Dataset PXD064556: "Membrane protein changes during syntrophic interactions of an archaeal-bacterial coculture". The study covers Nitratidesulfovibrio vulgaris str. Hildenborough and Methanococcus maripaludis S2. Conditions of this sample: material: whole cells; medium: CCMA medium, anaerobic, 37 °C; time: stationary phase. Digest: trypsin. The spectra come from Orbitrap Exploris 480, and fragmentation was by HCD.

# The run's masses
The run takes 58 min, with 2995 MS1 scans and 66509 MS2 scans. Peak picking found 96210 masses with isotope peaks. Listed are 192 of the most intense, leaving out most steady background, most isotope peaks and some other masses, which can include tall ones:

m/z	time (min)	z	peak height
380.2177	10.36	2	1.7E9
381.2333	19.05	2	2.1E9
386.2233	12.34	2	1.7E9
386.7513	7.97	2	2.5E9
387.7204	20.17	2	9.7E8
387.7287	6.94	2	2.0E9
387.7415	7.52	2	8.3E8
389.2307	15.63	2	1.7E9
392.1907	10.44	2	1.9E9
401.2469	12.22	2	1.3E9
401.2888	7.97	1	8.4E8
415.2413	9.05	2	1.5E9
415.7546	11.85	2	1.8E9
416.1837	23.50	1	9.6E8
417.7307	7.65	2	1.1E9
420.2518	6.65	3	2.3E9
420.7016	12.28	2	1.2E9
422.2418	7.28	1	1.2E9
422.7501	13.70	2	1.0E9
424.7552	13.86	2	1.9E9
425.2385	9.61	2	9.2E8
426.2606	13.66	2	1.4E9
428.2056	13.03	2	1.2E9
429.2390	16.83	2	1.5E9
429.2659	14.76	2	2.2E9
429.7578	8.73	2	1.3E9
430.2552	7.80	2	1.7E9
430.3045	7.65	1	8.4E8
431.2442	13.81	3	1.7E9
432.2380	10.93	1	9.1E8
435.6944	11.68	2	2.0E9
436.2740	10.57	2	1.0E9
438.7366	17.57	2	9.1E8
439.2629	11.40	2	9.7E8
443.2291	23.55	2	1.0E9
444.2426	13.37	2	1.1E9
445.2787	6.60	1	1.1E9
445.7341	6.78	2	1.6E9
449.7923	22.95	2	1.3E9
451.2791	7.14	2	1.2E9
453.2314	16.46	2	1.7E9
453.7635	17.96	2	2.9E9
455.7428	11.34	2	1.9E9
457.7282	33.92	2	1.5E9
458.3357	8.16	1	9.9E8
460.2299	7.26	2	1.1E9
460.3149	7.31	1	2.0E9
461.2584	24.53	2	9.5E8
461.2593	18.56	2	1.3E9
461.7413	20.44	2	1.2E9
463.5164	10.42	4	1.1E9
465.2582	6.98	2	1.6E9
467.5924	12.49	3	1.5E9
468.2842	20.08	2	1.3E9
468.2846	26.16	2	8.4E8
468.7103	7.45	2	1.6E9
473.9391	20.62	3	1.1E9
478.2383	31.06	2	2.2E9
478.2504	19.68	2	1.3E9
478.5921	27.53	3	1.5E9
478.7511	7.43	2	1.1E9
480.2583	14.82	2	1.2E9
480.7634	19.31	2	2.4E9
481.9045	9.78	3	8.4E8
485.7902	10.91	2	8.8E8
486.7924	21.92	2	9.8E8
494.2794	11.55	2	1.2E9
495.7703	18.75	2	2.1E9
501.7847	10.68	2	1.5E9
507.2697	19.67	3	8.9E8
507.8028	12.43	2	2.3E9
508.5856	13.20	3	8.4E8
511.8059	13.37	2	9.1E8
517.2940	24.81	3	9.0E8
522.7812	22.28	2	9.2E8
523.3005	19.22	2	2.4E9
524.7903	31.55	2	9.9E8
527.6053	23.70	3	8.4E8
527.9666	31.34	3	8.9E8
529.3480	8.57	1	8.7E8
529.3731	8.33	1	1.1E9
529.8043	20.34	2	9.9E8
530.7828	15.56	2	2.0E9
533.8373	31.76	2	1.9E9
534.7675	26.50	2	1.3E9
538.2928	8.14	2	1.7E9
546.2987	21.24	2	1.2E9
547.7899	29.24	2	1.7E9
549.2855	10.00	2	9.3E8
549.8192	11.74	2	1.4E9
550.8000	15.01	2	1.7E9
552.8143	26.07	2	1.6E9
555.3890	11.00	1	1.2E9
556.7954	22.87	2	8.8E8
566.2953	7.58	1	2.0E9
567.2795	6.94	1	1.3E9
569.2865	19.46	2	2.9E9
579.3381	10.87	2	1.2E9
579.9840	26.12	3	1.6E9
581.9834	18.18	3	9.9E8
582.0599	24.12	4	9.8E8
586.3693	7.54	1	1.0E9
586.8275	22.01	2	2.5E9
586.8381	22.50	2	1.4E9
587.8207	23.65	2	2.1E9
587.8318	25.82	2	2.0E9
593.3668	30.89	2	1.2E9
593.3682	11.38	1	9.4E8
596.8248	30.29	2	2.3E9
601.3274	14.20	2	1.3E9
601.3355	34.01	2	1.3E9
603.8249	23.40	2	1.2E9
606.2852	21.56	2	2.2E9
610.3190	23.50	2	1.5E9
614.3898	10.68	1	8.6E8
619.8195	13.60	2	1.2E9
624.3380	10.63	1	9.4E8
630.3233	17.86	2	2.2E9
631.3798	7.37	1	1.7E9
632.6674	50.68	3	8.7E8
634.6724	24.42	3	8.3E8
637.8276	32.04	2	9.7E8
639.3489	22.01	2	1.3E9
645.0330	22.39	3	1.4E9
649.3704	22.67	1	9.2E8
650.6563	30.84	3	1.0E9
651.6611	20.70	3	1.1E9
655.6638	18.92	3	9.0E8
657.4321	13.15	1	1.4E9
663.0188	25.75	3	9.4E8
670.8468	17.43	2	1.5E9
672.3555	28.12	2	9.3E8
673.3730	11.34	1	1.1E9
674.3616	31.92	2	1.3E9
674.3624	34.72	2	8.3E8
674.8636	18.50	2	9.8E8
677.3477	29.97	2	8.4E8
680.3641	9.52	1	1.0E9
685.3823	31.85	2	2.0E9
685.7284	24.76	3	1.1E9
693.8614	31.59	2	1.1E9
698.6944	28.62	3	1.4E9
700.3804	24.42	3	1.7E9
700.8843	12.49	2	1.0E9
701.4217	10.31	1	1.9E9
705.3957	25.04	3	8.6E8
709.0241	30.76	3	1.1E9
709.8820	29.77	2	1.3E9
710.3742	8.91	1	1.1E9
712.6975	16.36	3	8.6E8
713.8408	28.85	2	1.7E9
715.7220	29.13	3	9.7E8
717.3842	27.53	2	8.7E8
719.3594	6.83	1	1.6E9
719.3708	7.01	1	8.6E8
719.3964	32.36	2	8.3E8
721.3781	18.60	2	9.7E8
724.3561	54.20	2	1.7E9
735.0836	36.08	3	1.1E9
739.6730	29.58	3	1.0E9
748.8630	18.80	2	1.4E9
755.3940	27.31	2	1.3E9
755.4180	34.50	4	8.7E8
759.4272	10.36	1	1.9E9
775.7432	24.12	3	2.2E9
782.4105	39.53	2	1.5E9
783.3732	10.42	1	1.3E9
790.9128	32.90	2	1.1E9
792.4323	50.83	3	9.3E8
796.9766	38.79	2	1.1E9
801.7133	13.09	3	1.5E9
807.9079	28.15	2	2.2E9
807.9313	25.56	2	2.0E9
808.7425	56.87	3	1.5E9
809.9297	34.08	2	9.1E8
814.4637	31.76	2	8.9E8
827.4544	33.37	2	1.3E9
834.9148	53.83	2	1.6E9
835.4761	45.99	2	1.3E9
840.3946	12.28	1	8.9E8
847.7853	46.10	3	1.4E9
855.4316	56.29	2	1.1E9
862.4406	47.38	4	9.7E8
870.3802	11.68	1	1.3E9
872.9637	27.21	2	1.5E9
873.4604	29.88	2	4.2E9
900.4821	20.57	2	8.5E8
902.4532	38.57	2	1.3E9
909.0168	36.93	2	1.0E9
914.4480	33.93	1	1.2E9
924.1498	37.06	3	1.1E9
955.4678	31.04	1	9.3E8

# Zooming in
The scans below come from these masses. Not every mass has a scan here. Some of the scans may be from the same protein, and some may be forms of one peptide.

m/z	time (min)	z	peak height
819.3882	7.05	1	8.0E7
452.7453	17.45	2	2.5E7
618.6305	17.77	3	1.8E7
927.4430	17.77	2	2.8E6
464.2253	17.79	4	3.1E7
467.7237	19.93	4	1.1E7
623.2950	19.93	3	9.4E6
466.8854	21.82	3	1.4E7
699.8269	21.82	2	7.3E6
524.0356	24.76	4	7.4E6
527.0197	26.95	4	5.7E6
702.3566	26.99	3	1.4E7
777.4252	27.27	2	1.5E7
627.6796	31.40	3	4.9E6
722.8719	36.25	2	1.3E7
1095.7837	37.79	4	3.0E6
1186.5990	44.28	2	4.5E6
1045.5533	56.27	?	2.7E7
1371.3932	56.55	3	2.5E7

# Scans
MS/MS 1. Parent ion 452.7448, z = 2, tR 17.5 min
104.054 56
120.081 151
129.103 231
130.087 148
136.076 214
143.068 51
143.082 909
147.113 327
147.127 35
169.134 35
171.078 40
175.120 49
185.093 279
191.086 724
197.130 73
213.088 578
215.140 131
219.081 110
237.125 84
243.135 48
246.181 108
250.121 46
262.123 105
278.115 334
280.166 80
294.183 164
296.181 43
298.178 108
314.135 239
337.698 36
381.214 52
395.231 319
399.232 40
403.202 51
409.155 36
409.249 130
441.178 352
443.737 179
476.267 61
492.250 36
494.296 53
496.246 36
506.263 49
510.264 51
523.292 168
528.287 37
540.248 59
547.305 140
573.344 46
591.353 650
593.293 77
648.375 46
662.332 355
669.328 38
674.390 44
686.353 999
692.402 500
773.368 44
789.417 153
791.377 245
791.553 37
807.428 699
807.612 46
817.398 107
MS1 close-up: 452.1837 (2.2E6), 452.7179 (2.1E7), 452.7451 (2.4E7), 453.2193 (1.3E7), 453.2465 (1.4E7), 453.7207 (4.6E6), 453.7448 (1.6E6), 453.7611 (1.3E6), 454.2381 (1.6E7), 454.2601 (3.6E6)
Candidate: PDTPVTFK
Confidence in the match: 99%
Next best: -
Ions assigned: imm. F 120.081 | y1-H2O 129.103 | y1-NH3 130.087 | y1 147.113 | int PV-CO 169.134 | a2 185.093 | int PV 197.130 | b2 213.088 | int TPV-H2O 280.166 | y2 294.183 | y5++ 296.181 | int TPV 298.178 | b3 314.135 | y6-H2O++ 337.698 | y3 395.231 | parent-H2O++ 443.737 | b5-H2O 492.250 | y4 494.296 | y5-H2O 573.344 | y5 591.353 | b6-H2O 593.293 | y6-H2O 674.390 | y6 692.402 | y7-H2O 789.417 | y7 807.428
Likely co-fragmented peptide: SMYNYVK [z=2] - b2 219.081 | y2 246.181 | y3 409.249 | y4 523.292 | y5 686.353 | y6 817.398

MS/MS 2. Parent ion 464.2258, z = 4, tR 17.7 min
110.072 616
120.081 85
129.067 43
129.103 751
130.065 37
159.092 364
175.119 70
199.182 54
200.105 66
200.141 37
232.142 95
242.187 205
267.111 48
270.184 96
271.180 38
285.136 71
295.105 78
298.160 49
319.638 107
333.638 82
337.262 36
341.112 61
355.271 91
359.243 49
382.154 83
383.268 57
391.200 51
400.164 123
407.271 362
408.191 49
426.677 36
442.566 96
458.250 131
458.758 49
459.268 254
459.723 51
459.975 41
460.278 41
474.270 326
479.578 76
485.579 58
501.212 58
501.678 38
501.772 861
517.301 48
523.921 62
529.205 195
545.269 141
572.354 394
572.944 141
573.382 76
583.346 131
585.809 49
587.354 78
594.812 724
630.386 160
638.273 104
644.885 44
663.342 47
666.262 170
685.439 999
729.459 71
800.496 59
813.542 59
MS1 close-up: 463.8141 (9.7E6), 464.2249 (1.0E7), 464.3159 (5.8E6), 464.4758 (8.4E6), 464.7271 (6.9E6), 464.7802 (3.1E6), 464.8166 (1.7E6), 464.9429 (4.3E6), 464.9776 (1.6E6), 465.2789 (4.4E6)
Candidate: HFDEHWSTLRPSEGR
Confidence in the match: 99%
Next best: -
Ions assigned: imm. H 110.072 | imm. F 120.081 | imm. W 159.092 | y1 175.119 | y2 232.142 | int EH 267.111 | b2 285.136 | b5++ 333.638 | b3-H2O 382.154 | b3 400.164 | b6++ 426.677 | y11+++ 442.566 | parent-H2O++++ 459.723 | parent-H2O++++ isotope 459.975 | y12+++ 485.579 | a4 501.212 | y9++ 501.772 | y13+++ 523.921 | b4 529.205 | y5 545.269 | y14+++ 572.944 | y10-H2O++ 585.809 | y10++ 594.812 | a5 638.273 | y11++ 663.342 | b5 666.262
Likely co-fragmented peptide: IKLLGQVR [z=2] - b2 242.187 | b3 355.271 | y4 459.268 | y5 572.354 | y6 685.439

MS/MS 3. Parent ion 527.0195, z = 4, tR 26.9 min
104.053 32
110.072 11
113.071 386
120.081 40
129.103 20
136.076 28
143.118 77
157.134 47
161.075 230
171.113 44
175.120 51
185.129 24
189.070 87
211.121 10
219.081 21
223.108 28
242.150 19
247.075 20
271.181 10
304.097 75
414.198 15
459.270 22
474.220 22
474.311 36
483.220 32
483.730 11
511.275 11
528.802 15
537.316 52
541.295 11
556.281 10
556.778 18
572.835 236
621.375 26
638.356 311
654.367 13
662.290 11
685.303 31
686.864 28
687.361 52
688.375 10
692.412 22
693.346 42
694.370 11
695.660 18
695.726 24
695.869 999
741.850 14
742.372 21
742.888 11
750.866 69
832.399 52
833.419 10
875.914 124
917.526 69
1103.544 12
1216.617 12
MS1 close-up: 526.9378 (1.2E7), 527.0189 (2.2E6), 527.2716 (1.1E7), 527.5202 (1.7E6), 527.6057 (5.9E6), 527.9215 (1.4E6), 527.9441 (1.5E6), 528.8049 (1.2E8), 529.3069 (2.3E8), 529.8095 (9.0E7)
Candidate: AVALSYDSFRPEDISAHAR
Confidence in the match: 90%
Next best: -
Ions assigned: imm. H 110.072 | imm. F 120.081 | imm. Y 136.076 | a2 143.118 | b2 171.113 | y1 175.120 | b3 242.150 | y6 654.367 | y12++ 693.346 | y13++ 750.866 | y14++ 832.399 | y15++ 875.914
Likely co-fragmented peptide: GMDMARPQAFSVIR [z=3] - b2 189.070 | b3 304.097 | y5 621.375 | y6 692.412 | y8 917.526

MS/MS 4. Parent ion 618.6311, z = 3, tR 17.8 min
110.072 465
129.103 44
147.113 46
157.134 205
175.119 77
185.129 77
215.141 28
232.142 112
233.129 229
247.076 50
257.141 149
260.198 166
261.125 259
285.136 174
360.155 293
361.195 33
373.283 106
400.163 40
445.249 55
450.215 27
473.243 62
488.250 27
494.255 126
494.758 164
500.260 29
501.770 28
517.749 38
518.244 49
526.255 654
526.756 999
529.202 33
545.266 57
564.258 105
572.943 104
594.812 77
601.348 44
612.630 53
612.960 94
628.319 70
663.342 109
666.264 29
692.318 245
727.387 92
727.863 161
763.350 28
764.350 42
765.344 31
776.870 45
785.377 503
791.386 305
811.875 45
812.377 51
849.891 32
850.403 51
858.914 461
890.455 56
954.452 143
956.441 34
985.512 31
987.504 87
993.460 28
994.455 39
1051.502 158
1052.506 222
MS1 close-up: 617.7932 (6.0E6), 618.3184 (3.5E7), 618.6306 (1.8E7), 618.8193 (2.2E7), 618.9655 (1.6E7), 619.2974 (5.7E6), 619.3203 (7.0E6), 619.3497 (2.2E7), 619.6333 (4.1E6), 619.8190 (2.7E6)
Same neutral mass as scan 2, at another charge and at about the same time. Recurring here: scan 2's b5, y1, y2, y5, y9++, y10++, y11++ and y14+++.
Candidate: HFDEHWSTLRPSEGR
Confidence in the match: 99%
Next best: -
Ions assigned: imm. H 110.072 | y1 175.119 | y2 232.142 | a2 257.141 | b2 285.136 | b3 400.163 | int WSTL 488.250 | y9++ 501.770 | b4 529.202 | y5 545.266 | y14+++ 572.943 | y10++ 594.812 | parent-H2O+++ 612.630 | parent-NH3+++ 612.960 | y11++ 663.342 | b5 666.264 | y12++ 727.863 | y13-NH3++ 776.870 | y13++ 785.377 | b13++ 811.875 | b13++ isotope 812.377 | y14-NH3++ 850.403 | y14++ 858.914 | y9-NH3 985.512

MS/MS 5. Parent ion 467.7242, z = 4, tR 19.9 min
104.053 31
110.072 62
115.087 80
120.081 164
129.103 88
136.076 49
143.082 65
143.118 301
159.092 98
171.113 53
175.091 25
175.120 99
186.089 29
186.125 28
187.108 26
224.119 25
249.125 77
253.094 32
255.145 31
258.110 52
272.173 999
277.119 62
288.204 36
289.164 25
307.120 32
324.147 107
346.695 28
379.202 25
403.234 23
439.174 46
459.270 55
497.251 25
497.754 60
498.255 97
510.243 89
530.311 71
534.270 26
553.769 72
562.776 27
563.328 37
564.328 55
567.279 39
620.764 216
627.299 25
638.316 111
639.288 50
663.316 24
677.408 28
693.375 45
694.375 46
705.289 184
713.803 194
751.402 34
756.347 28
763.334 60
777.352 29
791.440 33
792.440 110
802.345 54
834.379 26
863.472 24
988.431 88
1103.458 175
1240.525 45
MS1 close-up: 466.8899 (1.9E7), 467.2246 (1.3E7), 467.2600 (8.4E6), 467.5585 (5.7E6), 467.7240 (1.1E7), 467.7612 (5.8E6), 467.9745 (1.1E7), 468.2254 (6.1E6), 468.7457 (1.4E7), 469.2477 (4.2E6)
Candidate: AVWHDWYEHRTDPR
Confidence in the match: 90%
Next best: -
Ions assigned: imm. H 110.072 | imm. Y 136.076 | a2 143.118 | imm. W 159.092 | b2 171.113 | y1 175.120 | y2-NH3 255.145 | y2 272.173 | int WHD 439.174 | int HRTD 510.243 | y11++ 756.347 | b6-H2O 777.352

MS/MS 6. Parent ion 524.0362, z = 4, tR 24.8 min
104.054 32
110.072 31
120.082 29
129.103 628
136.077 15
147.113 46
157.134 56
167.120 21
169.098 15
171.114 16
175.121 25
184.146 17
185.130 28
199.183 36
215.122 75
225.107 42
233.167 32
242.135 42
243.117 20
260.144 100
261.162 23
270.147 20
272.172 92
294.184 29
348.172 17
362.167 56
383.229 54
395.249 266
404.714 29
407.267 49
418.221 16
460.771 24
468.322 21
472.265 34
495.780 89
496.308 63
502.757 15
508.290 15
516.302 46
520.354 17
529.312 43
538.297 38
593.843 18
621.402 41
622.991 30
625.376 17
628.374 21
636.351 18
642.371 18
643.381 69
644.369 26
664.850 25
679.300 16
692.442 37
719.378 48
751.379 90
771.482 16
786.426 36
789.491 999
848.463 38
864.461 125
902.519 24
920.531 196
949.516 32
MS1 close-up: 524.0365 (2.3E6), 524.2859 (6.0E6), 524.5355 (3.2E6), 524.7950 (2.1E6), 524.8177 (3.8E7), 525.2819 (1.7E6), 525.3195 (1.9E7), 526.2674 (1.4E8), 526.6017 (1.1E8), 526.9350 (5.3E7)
Candidate: no confident match

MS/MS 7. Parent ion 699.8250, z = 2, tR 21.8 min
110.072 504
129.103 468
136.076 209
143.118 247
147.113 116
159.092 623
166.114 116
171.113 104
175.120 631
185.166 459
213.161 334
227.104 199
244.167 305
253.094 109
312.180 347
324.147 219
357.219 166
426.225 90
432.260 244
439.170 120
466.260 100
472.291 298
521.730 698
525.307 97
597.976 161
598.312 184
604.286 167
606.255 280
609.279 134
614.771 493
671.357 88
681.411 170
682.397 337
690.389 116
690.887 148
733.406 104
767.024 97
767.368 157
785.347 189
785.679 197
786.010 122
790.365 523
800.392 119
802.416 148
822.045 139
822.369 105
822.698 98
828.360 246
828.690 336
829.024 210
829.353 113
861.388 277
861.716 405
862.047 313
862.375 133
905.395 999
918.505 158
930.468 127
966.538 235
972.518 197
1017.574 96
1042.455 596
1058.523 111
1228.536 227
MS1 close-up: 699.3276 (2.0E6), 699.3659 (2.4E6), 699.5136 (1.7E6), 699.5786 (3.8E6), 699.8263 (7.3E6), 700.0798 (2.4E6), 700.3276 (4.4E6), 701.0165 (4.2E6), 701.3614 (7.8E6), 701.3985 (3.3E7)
Relative to scan 5, the neutral mass is about 469.23 Da lighter. The peaks in common include scan 5's b2 and y1. Shifted by that mass, divided by the ion's charge: that scan's y11++ to 521.730 (y7++ here).
Candidate: AVWHDWYEHR
Confidence in the match: 99%
Next best: -
Ions assigned: imm. H 110.072 | imm. Y 136.076 | a2 143.118 | imm. W 159.092 | b2 171.113 | y1 175.120 | int HD 253.094 | y2 312.180 | int WH 324.147 | y7++ 521.730 | y4 604.286 | y8-NH3++ 606.255 | b5 609.279 | y8++ 614.771 | y5 790.365 | y6 905.395 | y7 1042.455 | y8 1228.536

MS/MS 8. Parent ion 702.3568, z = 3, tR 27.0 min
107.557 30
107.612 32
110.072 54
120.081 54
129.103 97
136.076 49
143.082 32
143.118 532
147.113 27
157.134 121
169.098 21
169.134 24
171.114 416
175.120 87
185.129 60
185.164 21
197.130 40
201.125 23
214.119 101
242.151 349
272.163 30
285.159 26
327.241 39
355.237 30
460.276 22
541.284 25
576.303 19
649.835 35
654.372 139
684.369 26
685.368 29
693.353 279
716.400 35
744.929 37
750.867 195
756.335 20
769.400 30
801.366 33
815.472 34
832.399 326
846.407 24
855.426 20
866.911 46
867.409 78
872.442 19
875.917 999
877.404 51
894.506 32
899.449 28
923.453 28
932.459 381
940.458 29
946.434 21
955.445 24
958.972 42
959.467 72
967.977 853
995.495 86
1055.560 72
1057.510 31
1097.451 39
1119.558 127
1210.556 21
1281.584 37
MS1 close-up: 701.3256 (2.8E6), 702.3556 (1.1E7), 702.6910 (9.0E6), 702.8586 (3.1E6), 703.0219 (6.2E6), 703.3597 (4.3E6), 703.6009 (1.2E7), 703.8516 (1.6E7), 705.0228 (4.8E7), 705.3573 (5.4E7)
Same neutral mass as scan 3, in a different charge state and at about the same time. Recurring here: scan 3's b2, b3, y1, y6, y12++, y13++, y14++ and y15++.
Candidate: AVALSYDSFRPEDISAHAR
Confidence in the match: 99%
Next best: -
Ions assigned: imm. H 110.072 | imm. F 120.081 | imm. Y 136.076 | a2 143.118 | int AL-CO 157.134 | b2 171.114 | y1 175.120 | int AL 185.129 | int LS 201.125 | b3 242.151 | int ALS 272.163 | a4 327.241 | b4 355.237 | y5 541.284 | y10++ 576.303 | y11++ 649.835 | y6 654.372 | y12++ 693.353 | y13++ 750.867 | y7 769.400 | y14++ 832.399 | y15-H2O++ 866.911 | y15-NH3++ 867.409 | y15++ 875.917 | y16-H2O++ 923.453 | y16++ 932.459 | y17-H2O++ 958.972 | y17-NH3++ 959.467 | y17++ 967.977 | y9 995.495

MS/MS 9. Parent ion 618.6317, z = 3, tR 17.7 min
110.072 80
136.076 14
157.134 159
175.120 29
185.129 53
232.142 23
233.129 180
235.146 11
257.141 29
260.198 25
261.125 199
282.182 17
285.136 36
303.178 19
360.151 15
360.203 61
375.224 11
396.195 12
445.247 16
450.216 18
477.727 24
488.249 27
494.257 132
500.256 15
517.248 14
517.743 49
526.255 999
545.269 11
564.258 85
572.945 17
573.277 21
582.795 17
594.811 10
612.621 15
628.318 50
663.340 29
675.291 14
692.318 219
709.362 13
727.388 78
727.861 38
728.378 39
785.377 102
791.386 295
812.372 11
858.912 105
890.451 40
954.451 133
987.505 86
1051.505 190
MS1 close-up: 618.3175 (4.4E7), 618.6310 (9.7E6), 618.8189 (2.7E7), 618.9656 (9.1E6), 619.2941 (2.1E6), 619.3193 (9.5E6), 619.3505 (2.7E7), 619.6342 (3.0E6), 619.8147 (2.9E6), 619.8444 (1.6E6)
Same neutral mass as scan 2, in a different charge state and at about the same time. Shared peaks include scan 2's b2, y1, y2, y5, y10++, y11++ and y14+++.
Candidate: HFDEHWSTLRPSEGR
Confidence in the match: 90%
Next best: -
Ions assigned: imm. H 110.072 | y1 175.120 | y2 232.142 | a2 257.141 | b2 285.136 | y5 545.269 | y14+++ 572.945 | y14+++ isotope 573.277 | y10++ 594.811 | parent-H2O+++ 612.621 | y11++ 663.340 | y12++ 727.861 | y13++ 785.377 | y14++ 858.912

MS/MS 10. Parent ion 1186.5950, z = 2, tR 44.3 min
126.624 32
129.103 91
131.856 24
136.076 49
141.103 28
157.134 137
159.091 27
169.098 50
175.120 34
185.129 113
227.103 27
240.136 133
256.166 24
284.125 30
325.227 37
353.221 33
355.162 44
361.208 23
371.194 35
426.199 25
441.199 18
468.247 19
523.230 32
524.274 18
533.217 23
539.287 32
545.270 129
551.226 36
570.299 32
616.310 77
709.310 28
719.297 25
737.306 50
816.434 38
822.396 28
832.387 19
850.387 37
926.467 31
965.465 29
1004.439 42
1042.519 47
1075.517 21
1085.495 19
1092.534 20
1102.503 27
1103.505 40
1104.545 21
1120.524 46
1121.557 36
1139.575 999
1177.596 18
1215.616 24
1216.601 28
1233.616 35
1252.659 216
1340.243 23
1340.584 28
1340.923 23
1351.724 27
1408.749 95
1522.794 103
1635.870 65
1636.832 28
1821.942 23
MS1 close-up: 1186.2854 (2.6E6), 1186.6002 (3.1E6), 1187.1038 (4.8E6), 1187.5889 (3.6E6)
Candidate: GGSYWWLNGVIPPETVAPGTDR
Confidence in the match: 99%
Next best: -
Ions assigned: imm. Y 136.076 | int AP-CO 141.103 | imm. W 159.091 | int AP 169.098 | y1 175.120 | int PE 227.103 | a5 523.230 | int PPETV 524.274 | b5-H2O 533.217 | y5 545.270 | b5 551.226 | y6 616.310 | a6 709.310 | b6-H2O 719.297 | b6 737.306 | y8 816.434 | a7 822.396 | b7-H2O 832.387 | b7 850.387 | b9-NH3 1004.439 | y10 1042.519 | a10 1092.534 | b10-H2O 1102.503 | b10-NH3 1103.505 | b10 1120.524 | y11-H2O 1121.557 | y11 1139.575 | parent-H2O++ 1177.596 | b11 1233.616 | y12 1252.659 | y13 1351.724 | y14 1408.749 | y15 1522.794 | y16 1635.870 | y17 1821.942

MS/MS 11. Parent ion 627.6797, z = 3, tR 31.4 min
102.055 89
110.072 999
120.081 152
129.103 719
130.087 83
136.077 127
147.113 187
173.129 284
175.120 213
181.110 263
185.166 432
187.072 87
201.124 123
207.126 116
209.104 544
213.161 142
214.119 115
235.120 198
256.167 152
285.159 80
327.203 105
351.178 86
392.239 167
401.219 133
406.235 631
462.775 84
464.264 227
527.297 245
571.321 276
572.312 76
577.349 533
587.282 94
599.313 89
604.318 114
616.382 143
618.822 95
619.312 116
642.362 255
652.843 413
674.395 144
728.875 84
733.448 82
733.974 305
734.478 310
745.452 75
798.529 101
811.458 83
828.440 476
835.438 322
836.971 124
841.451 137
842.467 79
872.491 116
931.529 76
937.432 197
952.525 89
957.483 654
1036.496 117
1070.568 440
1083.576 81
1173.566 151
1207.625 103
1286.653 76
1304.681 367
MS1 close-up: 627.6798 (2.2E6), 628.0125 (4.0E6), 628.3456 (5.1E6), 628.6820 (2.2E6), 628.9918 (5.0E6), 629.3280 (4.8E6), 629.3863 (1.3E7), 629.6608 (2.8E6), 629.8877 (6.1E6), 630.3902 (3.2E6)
Candidate: HAAALLPHIEWAGLPER
Confidence in the match: 99%
Next best: -
Ions assigned: imm. E 102.055 | imm. H 110.072 | y1 175.120 | a2 181.110 | int PH-CO 207.126 | b2 209.104 | int AAA 214.119 | int PH 235.120 | int AAL 256.167 | int AAAL 327.203 | b4 351.178 | y3 401.219 | b8++ 406.235 | b9++ 462.775 | b5 464.264 | b10++ 527.297 | y5 571.321 | b6 577.349 | y10++ 604.318 | y6 642.362 | y11++ 652.843 | b7 674.395 | b8 811.458 | y7 828.440 | y15++ 836.971 | y16++ 872.491 | y8 957.483 | y9 1070.568 | y10 1207.625 | y11 1304.681

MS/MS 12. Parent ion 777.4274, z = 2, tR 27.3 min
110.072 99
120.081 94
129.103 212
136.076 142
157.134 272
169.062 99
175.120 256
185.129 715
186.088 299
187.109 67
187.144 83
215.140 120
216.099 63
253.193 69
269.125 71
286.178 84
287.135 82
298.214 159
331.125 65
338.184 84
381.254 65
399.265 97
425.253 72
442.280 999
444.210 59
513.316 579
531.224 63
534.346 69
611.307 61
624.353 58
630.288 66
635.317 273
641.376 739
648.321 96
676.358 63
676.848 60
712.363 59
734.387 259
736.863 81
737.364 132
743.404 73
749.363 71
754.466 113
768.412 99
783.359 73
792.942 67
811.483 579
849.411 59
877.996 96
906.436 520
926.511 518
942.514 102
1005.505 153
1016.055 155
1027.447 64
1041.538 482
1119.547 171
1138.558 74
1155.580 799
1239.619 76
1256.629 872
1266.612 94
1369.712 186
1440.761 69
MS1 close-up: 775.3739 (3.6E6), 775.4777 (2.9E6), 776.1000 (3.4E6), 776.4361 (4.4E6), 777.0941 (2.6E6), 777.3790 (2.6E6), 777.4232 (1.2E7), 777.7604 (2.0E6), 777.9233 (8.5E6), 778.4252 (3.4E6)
Candidate: IALTNDDGIQAPGLR
Confidence in the match: 99%
Next best: -
Ions assigned: a2 157.134 | y1 175.120 | b2 185.129 | int LT-CO 187.144 | int LT 215.140 | int TN 216.099 | int ALT 286.178 | b3 298.214 | int TND 331.125 | b4-H2O 381.254 | b4 399.265 | y4-NH3 425.253 | y4 442.280 | int LTND 444.210 | y5 513.316 | b6-NH3 611.307 | y6-NH3 624.353 | y6 641.376 | y13-H2O++ 676.358 | y13-NH3++ 676.848 | y14-NH3++ 712.363 | y7 754.466 | parent-H2O++ 768.412 | b8-NH3 783.359 | y8 811.483 | y9 926.511 | y11-NH3 1138.558 | y11 1155.580 | y12 1256.629 | y13 1369.712 | y14 1440.761
Likely co-fragmented peptide: GQTFNVGDVPAEYR [z=2] - b2 186.088 | b3 287.135 | y2 338.184 | y5 635.317 | y6 734.387 | y7 849.411 | y8 906.436 | y9 1005.505 | y10 1119.547 | y11 1266.612

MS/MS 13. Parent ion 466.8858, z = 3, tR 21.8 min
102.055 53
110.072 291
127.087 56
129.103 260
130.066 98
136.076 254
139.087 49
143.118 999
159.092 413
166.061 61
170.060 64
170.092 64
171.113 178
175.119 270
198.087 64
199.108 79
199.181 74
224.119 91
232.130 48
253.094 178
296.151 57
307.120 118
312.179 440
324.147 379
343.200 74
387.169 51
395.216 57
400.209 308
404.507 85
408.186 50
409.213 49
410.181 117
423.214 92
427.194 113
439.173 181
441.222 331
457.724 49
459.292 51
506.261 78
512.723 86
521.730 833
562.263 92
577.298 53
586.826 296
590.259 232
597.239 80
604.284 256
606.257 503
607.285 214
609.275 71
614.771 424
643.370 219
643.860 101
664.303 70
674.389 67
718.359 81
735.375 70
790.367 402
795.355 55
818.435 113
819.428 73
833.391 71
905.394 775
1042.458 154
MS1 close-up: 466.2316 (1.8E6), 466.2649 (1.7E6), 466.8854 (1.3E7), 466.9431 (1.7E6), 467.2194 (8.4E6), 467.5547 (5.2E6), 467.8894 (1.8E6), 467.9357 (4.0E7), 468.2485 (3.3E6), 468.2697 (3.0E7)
The same neutral mass as scan 7, at another charge and at about the same time. Shared peaks include scan 7's y1, y2, y4, y5, y6, y7, y7++ and y8++.
Candidate: AVWHDWYEHR
Confidence in the match: 99%
Next best: -
Ions assigned: imm. E 102.055 | imm. H 110.072 | imm. Y 136.076 | a2 143.118 | imm. W 159.092 | b2 171.113 | y1 175.119 | int HD 253.094 | int WH-CO 296.151 | y2 312.179 | int WH 324.147 | y5-NH3++ 387.169 | y8+++ 410.181 | y3-H2O 423.214 | int WHD 439.173 | y3 441.222 | y7-H2O++ 512.723 | y7++ 521.730 | y4 604.284 | y8-NH3++ 606.257 | b5 609.275 | y8++ 614.771 | y9++ 664.303 | y5 790.367 | b6 795.355 | y6 905.394 | y7 1042.458

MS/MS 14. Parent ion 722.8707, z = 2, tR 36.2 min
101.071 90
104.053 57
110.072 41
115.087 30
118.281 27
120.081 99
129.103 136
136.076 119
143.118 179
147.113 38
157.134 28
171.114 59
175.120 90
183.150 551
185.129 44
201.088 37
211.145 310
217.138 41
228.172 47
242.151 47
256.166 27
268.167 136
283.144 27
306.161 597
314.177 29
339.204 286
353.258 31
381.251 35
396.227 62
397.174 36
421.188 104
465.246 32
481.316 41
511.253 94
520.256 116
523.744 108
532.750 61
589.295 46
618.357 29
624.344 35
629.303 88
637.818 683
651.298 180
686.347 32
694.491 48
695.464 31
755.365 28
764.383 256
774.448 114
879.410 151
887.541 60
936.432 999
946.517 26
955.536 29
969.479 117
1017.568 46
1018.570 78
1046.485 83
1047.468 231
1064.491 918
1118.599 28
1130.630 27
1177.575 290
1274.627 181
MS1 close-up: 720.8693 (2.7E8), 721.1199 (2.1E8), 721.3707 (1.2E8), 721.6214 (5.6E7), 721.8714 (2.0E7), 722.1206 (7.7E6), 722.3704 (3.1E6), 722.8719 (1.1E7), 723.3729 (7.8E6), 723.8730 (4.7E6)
Candidate: GLPLQGDLMVDMR
Confidence in the match: 99%
Next best: -
Ions assigned: imm. Q 101.071 | imm. M 104.053 | a2 143.118 | b2 171.114 | y1 175.120 | int LP-CO 183.150 | int LP 211.145 | int LQ 242.151 | b3 268.167 | y2 306.161 | int PLQ 339.204 | a4 353.258 | b4 381.251 | int PLQG 396.227 | y3 421.188 | int PLQGD 511.253 | y4 520.256 | y9-H2O++ 523.744 | y9++ 532.750 | y10++ 589.295 | y11-NH3++ 629.303 | y11++ 637.818 | y5 651.298 | y6 764.383 | y7 879.410 | y8 936.432 | y9-H2O 1046.485 | y9-NH3 1047.468 | y9 1064.491 | y10 1177.575 | y11 1274.627

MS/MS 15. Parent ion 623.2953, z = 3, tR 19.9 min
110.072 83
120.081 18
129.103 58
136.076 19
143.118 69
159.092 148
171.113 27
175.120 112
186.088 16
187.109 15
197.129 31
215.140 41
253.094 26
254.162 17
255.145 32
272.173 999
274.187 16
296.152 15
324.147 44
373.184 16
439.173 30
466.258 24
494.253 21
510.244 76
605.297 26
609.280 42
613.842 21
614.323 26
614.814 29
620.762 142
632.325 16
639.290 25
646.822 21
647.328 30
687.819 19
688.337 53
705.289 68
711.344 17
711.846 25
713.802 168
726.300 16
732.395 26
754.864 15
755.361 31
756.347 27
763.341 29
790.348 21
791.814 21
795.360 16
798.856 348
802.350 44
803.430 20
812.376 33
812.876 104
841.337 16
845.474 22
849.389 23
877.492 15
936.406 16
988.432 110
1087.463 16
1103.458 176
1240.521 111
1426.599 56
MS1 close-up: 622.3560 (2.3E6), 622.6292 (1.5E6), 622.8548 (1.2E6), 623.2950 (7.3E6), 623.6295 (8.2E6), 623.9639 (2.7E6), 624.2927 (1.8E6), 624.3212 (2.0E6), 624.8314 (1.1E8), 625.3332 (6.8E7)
Same neutral mass as scan 5, in a different charge state and at about the same time. Recurring here: scan 5's b2, y1, y2 and y11++.
Candidate: AVWHDWYEHRTDPR
Confidence in the match: 99%
Next best: -
Ions assigned: imm. H 110.072 | imm. Y 136.076 | a2 143.118 | imm. W 159.092 | b2 171.113 | y1 175.120 | int HD 253.094 | y2-H2O 254.162 | y2-NH3 255.145 | y2 272.173 | int WH-CO 296.152 | int WH 324.147 | int RTD 373.184 | int WHD 439.173 | a4 466.258 | b4 494.253 | int HRTD 510.244 | b5 609.280 | y10++ 687.819 | y11++ 756.347 | b12-NH3++ 790.348 | b6 795.360 | b12++ 798.856 | y12++ 849.389 | b8 1087.463

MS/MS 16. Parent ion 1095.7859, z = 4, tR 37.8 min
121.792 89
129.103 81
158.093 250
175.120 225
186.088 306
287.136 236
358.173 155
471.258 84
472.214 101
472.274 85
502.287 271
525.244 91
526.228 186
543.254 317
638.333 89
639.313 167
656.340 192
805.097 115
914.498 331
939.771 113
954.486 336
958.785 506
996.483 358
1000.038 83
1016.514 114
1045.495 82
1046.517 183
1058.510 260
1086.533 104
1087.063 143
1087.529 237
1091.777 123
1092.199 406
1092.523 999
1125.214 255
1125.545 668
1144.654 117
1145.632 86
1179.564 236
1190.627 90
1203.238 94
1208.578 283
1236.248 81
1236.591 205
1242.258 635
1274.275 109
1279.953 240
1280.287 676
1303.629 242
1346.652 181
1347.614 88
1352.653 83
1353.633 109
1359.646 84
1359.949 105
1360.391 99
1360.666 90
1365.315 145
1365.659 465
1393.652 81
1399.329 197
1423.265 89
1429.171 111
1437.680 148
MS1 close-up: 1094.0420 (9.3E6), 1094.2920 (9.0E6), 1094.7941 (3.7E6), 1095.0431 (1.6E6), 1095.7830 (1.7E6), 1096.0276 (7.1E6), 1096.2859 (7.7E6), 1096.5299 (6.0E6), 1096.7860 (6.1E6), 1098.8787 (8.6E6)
Candidate: unassigned

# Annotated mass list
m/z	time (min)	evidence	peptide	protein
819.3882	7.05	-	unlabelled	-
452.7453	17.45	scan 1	PDTPVTFK	Fumarate reductase iron-sulfur subunit (Q728C9)
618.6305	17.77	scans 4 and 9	HFDEHWSTLRPSEGR	Fumarate reductase iron-sulfur subunit (Q728C9)
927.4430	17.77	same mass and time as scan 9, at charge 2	HFDEHWSTLRPSEGR	Fumarate reductase iron-sulfur subunit (Q728C9)
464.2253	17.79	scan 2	HFDEHWSTLRPSEGR	Fumarate reductase iron-sulfur subunit (Q728C9)
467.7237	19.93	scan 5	AVWHDWYEHRTDPR	surE
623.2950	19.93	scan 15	AVWHDWYEHRTDPR	surE
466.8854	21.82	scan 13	AVWHDWYEHR	surE
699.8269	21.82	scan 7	AVWHDWYEHR	surE
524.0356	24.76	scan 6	unlabelled	-
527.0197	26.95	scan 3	AVALSYDSFRPEDISAHAR	surE
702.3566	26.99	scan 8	AVALSYDSFRPEDISAHAR	surE
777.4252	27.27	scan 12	IALTNDDGIQAPGLR	surE
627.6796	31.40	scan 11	HAAALLPHIEWAGLPER	surE
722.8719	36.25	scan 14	GLPLQGDLMVDMR	Fumarate reductase iron-sulfur subunit (Q728C9)
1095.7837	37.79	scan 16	unlabelled	-
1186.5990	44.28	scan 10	GGSYWWLNGVIPPETVAPGTDR	surE
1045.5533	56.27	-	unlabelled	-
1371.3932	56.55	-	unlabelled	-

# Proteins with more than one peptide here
- Scans 1, 2, 4, 9 and 14: 3 peptides of Fumarate reductase iron-sulfur subunit (DVU_2674, Q728C9, Nitratidesulfovibrio vulgaris). These scans cover residues 2-9, 100-112 and 117-131 of its 239 residues.
- Scans 3, 5, 7, 8, 10, 11, 12, 13 and 15: 6 peptides of 5'-nucleotidase SurE (surE, Q72A55, Nitratidesulfovibrio vulgaris). These scans cover residues 3-17, 123-158 and 184-219 of its 250 residues.